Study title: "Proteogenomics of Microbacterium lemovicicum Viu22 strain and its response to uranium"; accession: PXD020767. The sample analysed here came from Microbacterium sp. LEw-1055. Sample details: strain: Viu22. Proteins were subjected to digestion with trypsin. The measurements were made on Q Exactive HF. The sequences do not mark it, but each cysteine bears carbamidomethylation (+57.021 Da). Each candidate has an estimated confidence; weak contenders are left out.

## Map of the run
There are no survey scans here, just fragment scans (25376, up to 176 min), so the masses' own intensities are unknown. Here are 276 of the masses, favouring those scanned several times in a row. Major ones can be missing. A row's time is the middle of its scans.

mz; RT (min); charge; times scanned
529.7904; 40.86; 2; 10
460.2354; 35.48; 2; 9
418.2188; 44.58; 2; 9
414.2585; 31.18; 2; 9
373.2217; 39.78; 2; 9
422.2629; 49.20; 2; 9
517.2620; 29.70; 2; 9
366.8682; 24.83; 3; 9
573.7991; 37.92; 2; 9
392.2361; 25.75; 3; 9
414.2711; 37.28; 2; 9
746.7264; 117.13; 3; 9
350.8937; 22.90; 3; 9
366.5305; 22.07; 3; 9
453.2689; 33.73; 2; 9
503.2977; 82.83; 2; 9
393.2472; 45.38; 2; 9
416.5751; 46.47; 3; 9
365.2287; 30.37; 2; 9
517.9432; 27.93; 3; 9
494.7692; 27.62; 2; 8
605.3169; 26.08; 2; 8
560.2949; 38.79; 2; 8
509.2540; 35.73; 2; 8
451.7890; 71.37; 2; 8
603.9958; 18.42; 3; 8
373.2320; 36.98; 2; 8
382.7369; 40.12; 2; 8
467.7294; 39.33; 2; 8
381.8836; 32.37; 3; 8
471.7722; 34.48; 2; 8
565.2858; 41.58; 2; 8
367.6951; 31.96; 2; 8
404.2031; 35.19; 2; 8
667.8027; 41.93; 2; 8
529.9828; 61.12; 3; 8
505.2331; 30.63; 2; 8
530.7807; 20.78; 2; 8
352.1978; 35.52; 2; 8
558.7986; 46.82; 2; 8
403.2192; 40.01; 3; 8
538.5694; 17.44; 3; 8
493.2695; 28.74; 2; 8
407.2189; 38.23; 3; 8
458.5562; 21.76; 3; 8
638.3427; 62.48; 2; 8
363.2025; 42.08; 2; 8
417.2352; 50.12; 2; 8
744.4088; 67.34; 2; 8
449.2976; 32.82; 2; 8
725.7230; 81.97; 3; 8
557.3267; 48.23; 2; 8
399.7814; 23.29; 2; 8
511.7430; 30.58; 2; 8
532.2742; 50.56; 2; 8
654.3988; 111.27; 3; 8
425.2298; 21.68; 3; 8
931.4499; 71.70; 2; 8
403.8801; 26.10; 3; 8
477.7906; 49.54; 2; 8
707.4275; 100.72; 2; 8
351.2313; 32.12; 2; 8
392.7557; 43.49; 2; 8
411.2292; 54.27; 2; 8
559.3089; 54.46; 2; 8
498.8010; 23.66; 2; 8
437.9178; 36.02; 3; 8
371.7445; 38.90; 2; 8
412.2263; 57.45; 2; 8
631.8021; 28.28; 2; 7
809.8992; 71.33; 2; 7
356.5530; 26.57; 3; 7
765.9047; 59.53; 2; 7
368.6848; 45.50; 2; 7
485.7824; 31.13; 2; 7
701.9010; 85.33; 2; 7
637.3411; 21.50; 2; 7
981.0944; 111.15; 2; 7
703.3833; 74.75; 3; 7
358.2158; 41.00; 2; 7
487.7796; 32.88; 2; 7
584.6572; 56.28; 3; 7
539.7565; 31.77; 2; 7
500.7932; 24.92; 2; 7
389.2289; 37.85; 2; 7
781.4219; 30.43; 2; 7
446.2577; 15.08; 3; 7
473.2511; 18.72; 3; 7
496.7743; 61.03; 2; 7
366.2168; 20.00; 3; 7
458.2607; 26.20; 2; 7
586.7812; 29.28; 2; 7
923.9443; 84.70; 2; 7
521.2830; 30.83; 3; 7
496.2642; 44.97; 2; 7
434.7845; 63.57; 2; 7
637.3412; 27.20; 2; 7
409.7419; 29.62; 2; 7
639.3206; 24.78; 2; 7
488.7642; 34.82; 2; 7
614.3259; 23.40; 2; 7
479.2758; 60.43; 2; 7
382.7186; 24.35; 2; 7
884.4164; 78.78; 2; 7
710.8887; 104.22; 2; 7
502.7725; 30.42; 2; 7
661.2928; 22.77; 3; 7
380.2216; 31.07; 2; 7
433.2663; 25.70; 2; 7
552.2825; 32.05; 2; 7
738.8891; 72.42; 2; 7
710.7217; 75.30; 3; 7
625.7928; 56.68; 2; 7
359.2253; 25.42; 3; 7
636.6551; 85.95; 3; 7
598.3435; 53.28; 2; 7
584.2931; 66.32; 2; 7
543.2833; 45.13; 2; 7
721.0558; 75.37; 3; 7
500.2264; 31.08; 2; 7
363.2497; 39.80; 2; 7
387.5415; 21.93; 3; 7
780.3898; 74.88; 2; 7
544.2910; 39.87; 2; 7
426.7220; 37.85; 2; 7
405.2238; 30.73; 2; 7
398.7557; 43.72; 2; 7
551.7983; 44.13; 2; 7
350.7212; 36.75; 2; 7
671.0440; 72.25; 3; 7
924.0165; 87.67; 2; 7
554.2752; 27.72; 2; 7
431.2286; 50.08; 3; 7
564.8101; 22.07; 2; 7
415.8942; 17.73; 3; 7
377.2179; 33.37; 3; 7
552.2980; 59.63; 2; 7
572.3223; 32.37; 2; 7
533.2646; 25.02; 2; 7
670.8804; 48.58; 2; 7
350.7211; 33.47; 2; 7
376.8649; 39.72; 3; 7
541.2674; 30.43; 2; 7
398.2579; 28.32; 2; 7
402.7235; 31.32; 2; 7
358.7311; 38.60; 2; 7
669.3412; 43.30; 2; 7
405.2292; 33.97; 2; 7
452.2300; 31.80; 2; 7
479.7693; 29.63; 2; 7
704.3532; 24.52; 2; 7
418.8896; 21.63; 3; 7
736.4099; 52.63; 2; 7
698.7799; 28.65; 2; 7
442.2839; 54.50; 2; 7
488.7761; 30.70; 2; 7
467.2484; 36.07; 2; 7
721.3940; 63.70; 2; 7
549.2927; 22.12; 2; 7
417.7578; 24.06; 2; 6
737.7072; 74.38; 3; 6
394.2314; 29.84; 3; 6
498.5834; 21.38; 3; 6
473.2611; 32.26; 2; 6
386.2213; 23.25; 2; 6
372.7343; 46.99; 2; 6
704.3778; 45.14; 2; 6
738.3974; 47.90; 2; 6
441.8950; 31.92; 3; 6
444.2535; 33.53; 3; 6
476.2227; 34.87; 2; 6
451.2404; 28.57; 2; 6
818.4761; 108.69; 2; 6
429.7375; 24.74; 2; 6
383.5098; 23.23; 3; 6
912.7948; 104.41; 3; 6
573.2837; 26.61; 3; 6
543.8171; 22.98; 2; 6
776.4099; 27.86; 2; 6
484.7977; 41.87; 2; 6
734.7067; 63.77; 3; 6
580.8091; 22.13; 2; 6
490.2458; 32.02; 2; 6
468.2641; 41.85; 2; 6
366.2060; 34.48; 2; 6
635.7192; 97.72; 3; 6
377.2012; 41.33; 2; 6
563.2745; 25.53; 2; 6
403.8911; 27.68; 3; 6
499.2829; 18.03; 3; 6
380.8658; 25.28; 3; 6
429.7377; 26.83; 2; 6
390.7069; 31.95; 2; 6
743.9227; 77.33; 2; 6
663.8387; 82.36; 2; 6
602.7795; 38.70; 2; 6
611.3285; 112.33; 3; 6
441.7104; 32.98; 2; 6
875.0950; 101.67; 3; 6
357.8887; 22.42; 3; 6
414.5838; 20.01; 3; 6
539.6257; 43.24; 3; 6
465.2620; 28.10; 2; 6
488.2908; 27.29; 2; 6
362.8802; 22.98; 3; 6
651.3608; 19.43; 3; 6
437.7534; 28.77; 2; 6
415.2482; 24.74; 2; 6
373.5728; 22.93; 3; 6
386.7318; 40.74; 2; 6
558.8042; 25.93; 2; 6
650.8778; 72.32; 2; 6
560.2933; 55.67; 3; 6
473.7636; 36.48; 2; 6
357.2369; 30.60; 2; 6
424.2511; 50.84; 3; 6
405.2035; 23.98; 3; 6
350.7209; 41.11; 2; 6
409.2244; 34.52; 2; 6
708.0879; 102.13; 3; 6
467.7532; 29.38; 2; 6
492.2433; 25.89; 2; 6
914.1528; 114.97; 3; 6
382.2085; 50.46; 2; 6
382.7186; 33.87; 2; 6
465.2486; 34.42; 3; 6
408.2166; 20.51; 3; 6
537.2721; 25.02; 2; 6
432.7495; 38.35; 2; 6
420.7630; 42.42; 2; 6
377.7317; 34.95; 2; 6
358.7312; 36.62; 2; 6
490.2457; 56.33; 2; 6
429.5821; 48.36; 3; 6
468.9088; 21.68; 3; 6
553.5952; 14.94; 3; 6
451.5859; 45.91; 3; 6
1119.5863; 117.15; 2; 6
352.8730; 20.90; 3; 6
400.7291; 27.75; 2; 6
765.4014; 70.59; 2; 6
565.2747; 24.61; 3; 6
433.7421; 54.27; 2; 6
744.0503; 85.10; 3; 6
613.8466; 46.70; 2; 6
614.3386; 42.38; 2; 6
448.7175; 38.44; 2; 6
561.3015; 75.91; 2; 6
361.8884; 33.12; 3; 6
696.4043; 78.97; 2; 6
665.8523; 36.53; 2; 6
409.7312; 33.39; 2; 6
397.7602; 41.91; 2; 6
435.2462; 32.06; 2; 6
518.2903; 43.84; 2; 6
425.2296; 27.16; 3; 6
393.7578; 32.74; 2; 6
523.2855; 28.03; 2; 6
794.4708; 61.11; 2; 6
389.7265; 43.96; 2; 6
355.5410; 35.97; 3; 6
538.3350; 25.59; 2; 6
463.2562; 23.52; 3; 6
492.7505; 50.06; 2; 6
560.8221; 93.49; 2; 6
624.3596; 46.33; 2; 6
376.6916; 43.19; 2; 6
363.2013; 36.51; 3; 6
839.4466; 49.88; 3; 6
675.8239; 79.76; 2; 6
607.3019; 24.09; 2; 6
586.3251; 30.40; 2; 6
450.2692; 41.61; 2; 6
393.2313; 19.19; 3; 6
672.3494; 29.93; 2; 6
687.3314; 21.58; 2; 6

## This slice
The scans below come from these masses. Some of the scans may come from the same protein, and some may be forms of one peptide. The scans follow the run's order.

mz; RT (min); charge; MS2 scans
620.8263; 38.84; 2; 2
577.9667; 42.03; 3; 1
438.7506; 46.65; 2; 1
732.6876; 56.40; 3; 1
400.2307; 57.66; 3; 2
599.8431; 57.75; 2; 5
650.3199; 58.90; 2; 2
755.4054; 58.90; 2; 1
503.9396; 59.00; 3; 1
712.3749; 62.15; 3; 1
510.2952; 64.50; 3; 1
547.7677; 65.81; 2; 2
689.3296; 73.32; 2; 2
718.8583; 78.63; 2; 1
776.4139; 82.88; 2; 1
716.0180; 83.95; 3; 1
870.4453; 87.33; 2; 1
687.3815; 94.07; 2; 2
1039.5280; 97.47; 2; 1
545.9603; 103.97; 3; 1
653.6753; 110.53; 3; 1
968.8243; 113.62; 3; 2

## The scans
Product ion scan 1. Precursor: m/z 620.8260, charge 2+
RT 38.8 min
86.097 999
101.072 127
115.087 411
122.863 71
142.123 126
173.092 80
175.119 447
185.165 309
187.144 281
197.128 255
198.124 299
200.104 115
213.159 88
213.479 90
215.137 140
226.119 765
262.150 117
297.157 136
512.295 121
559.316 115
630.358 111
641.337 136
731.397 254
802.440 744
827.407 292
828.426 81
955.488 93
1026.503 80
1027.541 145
Peak labels: 175.119 is y(1), 262.150 is y(2), 512.295 is y(4), 641.337 is y(5), 827.407 is y(6), 955.488 is y(7), 1026.503 is y(8), 215.137 is b(2), 197.128 is b(2)-H2O, 187.144 is a(2), 173.092 is int. TA, 200.104 is int. AQ, 86.097 is Imm-L/I, 101.072 is Imm-Q
Call: LTAQWEHISR (99%)

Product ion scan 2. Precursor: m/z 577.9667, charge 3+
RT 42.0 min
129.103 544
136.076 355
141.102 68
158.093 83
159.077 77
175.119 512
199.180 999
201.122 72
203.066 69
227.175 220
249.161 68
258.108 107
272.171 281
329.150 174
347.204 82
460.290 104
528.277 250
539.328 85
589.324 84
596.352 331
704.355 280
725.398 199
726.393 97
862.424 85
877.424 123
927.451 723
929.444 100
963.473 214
Peak labels: 175.119 is y(1), 347.204 is y(3), 460.290 is y(4), 589.324 is y(5), 704.355 is y(6), 862.424 is y(8), 963.473 is y(9), 528.277 is b(6), 158.093 is y(1)-NH3, 258.108 is int. DAA
Call: AKDAAAIQTSADELTAR (99%)

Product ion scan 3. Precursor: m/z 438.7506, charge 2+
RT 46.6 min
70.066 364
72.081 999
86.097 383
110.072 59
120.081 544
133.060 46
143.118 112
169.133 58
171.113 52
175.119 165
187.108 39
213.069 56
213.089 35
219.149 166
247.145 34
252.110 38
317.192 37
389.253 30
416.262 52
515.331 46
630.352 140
Peak labels: 175.119 is y(1), 317.192 is y(3), 416.262 is y(4), 515.331 is y(5), 630.352 is y(6), 247.145 is b(2), 219.149 is a(2), 143.118 is int. VA-CO, 171.113 is int. VA, 72.081 is Imm-V, 120.081 is Imm-F
Call: VFDVVAAR (99%)

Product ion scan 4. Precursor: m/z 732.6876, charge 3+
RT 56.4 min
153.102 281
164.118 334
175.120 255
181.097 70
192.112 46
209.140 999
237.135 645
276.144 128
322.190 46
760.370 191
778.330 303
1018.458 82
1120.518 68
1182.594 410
Peak labels: nothing assigned
Call: unidentified

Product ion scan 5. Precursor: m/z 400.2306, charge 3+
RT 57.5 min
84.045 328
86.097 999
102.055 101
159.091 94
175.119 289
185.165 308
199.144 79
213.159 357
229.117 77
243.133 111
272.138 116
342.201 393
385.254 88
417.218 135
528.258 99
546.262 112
Peak labels: 175.119 is y(1), 417.218 is y(3), 546.262 is y(4), 213.159 is b(2), 342.201 is b(3), 272.138 is y(2)-NH3, 185.165 is a(2), 229.117 is int. EV, 243.133 is int. LE, 84.045 is Imm-E-H2O, 86.097 is Imm-L/I, 102.055 is Imm-E
Call: VLEVLVEQNR (99%)

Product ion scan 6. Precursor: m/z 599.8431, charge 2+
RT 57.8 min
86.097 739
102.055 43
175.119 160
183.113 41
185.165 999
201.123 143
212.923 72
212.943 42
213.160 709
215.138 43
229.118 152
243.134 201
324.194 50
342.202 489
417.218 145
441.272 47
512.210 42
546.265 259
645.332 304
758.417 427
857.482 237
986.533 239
Same neutral mass as scan 5, at another charge and at about the same time. The peaks in common include scan 5's b(2), b(3), y(1), y(3) and y(4).
Peak labels: 175.119 is y(1), 417.218 is y(3), 546.265 is y(4), 645.332 is y(5), 758.417 is y(6), 857.482 is y(7), 986.533 is y(8), 213.160 is b(2), 342.202 is b(3), 441.272 is b(4), 324.194 is b(3)-H2O, 185.165 is a(2), 201.123 is int. EV-CO, 215.138 is int. LE-CO, 229.118 is int. EV, 243.134 is int. LE, 86.097 is Imm-L/I, 102.055 is Imm-E
Call: VLEVLVEQNR (99%)

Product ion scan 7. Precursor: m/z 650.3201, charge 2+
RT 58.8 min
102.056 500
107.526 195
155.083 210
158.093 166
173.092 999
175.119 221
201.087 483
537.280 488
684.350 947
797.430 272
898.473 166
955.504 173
Peak labels: 175.119 is y(1), 537.280 is y(5), 684.350 is y(6), 797.430 is y(7), 898.473 is y(8), 955.504 is y(9), 201.087 is b(2), 158.093 is y(1)-NH3, 173.092 is a(2), 102.056 is Imm-E
Call: AEGSGTIFAAYGR (99%)

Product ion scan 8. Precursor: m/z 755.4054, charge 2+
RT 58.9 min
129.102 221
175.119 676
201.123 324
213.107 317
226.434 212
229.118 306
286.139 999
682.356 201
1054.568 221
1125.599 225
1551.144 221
Peak labels: 175.119 is y(1), 682.356 is y(6), 1054.568 is y(10), 1125.599 is y(11), 229.118 is b(2), 286.139 is b(3), 201.123 is a(2)
Call: DLGVATATVHADLAR (90%)

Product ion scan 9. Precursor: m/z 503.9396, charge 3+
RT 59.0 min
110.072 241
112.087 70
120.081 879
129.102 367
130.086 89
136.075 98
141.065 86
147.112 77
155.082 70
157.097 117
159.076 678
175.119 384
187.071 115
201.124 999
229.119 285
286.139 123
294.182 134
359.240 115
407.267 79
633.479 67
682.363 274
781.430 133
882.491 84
The same neutral mass as scan 8, in a different charge state and at about the same time. Recurring here: scan 8's b(2), b(3), y(1) and y(6).
Peak labels: 175.119 is y(1), 359.240 is y(3), 682.363 is y(6), 781.430 is y(7), 229.119 is b(2), 286.139 is b(3), 201.124 is a(2), 129.102 is int. GV-CO, 157.097 is int. GV, 159.076 is int. AD-CO, 187.071 is int. AD, 110.072 is Imm-H, 112.087 is Imm-R-NH3
Call: DLGVATATVHADLAR (99%)

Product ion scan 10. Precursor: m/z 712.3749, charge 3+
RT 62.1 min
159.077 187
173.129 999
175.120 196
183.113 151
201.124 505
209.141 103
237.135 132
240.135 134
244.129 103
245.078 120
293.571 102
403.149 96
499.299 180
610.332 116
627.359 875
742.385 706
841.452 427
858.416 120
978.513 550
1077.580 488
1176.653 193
Peak labels: 175.120 is y(1), 499.299 is y(5), 627.359 is y(6), 742.385 is y(7), 841.452 is y(8), 978.513 is y(9), 1077.580 is y(10), 1176.653 is y(11), 201.124 is b(2), 610.332 is y(6)-NH3, 183.113 is b(2)-H2O, 240.135 is b(3)-H2O, 173.129 is a(2), 159.077 is int. TG, 209.141 is int. VH-CO, 237.135 is int. VH, 244.129 is int. DK, 245.078 is int. DE, 403.149 is int. GTDE
Call: VTGTDELDKVVHVDQGPIGR (90%)

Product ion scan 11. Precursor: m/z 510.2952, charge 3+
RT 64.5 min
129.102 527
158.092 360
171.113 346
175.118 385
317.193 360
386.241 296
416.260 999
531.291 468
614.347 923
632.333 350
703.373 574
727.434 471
Peak labels: 175.118 is y(1), 317.193 is y(3), 416.260 is y(4), 531.291 is y(5), 632.333 is y(6), 703.373 is y(7), 386.241 is b(4), 614.347 is b(6), 727.434 is b(7), 158.092 is y(1)-NH3, 171.113 is int. VA
Call: SGKLDILVATDVAAR (99%)

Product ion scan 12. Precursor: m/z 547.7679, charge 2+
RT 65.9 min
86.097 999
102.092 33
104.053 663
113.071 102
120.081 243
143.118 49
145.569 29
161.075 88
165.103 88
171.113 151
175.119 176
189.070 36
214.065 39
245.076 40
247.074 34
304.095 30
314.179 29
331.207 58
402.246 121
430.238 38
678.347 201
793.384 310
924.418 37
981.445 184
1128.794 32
Peak labels: 175.119 is y(1), 331.207 is y(3), 402.246 is y(4), 678.347 is y(6), 793.384 is y(7), 924.418 is y(8), 981.445 is y(9), 171.113 is b(2), 314.179 is y(3)-NH3, 143.118 is a(2), 161.075 is int. GM-CO, 189.070 is int. GM, 245.076 is int. DE, 247.074 is int. MD, 304.095 is int. GMD, 86.097 is Imm-L/I, 104.053 is Imm-M, 120.081 is Imm-F
Call: LGMDEFAGVR (99%)

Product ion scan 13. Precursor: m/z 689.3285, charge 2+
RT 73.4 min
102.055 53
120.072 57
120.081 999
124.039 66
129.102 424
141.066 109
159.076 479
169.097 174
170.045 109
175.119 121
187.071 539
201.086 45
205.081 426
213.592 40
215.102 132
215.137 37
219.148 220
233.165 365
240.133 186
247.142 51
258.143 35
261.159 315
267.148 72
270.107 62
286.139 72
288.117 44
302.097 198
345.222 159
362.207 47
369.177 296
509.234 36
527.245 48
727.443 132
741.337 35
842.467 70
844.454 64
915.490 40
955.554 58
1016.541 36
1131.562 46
Peak labels: nothing assigned
Call: no reliable match
Part of the spectrum fits: FVDTAAEALDLRG (2+, m/z 689.35): 247.142 is b(2), 345.222 is y(3), 844.454 is y(8), 915.490 is y(9), 1016.541 is y(10), 1131.562 is y(11)

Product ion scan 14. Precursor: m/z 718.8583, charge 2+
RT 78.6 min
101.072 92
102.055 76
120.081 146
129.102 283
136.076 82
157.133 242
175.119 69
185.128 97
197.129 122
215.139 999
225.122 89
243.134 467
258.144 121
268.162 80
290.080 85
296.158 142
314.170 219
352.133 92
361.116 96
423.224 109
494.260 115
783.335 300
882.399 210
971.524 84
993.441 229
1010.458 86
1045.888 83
Peak labels: 423.224 is y(3), 494.260 is y(4), 783.335 is y(6), 882.399 is y(7), 1010.458 is y(8), 243.134 is b(2), 314.170 is b(3), 129.102 is y(1)-H2O, 258.144 is y(2)-H2O, 993.441 is y(8)-NH3, 225.122 is b(2)-H2O, 296.158 is b(3)-H2O, 102.055 is a(1), 215.139 is a(2), 157.133 is int. LA-CO, 185.128 is int. LA, 290.080 is int. CE, 361.116 is int. CEA, 101.072 is Imm-Q, 120.081 is Imm-F
Call: ELALQVCEAFEK (99%)

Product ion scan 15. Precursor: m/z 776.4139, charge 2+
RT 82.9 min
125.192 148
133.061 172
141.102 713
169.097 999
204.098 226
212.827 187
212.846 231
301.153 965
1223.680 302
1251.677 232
Peak labels: 133.061 is y(1), 204.098 is y(2), 301.153 is y(3), 1251.677 is b(11), 1223.680 is a(11)
Call: YRFVIDTATLAPAN (60%)

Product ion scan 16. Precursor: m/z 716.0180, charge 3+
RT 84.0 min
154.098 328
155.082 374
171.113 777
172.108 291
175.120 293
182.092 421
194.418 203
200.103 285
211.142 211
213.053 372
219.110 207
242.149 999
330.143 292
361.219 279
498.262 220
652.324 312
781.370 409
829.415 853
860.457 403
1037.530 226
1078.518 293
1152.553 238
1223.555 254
Peak labels: 175.120 is y(1), 652.324 is y(6), 781.370 is y(7), 1037.530 is y(9), 1152.553 is y(10), 200.103 is b(2), 182.092 is b(2)-H2O, 330.143 is b(3)-NH3, 172.108 is a(2), 242.149 is int. AGL
Call: QAFAGLFSTADQKEGMAAFR (90%)

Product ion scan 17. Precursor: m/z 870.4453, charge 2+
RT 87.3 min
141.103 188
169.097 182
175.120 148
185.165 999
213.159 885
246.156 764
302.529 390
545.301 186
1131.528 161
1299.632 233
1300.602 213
Peak labels: 175.120 is y(1), 246.156 is y(2), 545.301 is y(5), 1131.528 is y(11), 1299.632 is y(13), 213.159 is b(2), 185.165 is a(2), 141.103 is int. PA-CO, 169.097 is int. PA
Call: VLIDPAGEDGLDALDAR (90%)

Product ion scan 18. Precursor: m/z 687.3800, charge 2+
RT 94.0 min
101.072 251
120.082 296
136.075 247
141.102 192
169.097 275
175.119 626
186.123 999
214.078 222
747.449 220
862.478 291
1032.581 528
Peak labels: 175.119 is y(1), 747.449 is y(6), 862.478 is y(7), 1032.581 is y(9), 186.123 is a(2), 101.072 is Imm-Q, 120.082 is Imm-F
Call: NVQGIDALQFLR (90%)

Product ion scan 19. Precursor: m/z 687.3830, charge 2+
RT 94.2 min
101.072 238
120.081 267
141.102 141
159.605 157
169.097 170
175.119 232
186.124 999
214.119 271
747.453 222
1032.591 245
The same precursor as scan 18 and at about the same time. The peaks in common include that scan's y(1), y(6) and y(9).
Peak labels: 175.119 is y(1), 747.453 is y(6), 1032.591 is y(9), 214.119 is b(2), 186.124 is a(2), 101.072 is Imm-Q, 120.081 is Imm-F
Call: NVQGIDALQFLR (90%)

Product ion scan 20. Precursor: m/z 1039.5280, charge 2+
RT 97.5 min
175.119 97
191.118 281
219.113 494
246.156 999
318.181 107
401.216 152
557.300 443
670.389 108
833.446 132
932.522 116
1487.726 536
Peak labels: 175.119 is y(1), 246.156 is y(2), 557.300 is y(5), 670.389 is y(6), 833.446 is y(7), 932.522 is y(8), 1487.726 is y(13), 219.113 is b(2), 318.181 is b(3), 401.216 is b(4)-H2O, 191.118 is a(2)
Call: AFVTATPDEVDVYLPVDAR (99%)

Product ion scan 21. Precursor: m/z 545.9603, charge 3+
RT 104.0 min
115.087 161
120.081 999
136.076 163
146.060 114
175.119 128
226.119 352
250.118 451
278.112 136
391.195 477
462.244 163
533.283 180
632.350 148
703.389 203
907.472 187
Peak labels: 175.119 is y(1), 462.244 is y(3), 533.283 is y(4), 632.350 is y(5), 703.389 is y(6), 907.472 is y(8), 278.112 is b(2), 391.195 is b(3), 250.118 is a(2), 226.119 is int. PQ, 120.081 is Imm-F, 136.076 is Imm-Y
Call: NYLIPQGFAVAWTR (99%)

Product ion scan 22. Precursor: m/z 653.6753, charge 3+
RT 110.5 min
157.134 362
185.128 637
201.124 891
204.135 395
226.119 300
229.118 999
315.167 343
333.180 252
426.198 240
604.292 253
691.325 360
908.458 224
Peak labels: 204.135 is y(2), 333.180 is y(3), 604.292 is y(6), 691.325 is y(7), 229.118 is b(2), 315.167 is y(3)-H2O, 201.124 is a(2), 157.134 is int. IA-CO, 185.128 is int. IA, 226.119 is int. PQ, 426.198 is int. PQEA
Call: VEVPQEAFIAALSGDVEGK (90%)

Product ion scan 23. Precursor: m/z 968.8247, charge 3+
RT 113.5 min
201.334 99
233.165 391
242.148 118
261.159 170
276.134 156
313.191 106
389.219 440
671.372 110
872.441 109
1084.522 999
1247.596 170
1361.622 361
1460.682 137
Peak labels: 872.441 is y(8), 1084.522 is y(10), 1247.596 is y(11), 1361.622 is y(12), 1460.682 is y(13), 261.159 is b(2), 389.219 is b(3), 233.165 is a(2), 242.148 is int. QL, 276.134 is int. FQ
Call: LFQLAESLGGVESLVNYPDAMTHASVR (90%)

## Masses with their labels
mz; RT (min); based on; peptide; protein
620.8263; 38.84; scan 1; LTAQWEHISR; -
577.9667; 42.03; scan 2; AKDAAAIQTSADELTAR; -
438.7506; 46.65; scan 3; VFDVVAAR; -
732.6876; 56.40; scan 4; no label; -
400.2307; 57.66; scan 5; VLEVLVEQNR; -
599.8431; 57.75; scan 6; VLEVLVEQNR; -
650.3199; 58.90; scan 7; AEGSGTIFAAYGR; -
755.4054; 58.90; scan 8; DLGVATATVHADLAR; -
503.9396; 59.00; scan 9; DLGVATATVHADLAR; -
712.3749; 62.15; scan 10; VTGTDELDKVVHVDQGPIGR; -
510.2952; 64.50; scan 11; SGKLDILVATDVAAR; deaD
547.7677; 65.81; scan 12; LGMDEFAGVR; -
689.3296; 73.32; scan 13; no label; -
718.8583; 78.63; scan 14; ELALQVCEAFEK; deaD
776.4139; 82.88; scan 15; YRFVIDTATLAPAN (uncertain); -
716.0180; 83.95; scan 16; QAFAGLFSTADQKEGMAAFR; -
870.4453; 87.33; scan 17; VLIDPAGEDGLDALDAR; -
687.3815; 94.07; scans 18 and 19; NVQGIDALQFLR; -
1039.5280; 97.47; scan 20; AFVTATPDEVDVYLPVDAR; -
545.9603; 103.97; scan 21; NYLIPQGFAVAWTR; -
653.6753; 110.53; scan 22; VEVPQEAFIAALSGDVEGK; lepA
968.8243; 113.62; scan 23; LFQLAESLGGVESLVNYPDAMTHASVR; -

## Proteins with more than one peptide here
- Scans 11 and 14: 2 peptides of ATP-dependent RNA helicase DeaD (deaD, A0A4Y3QRU7, Microbacterium testaceum). These scans cover residues 98-109 and 306-320 of its 582 residues.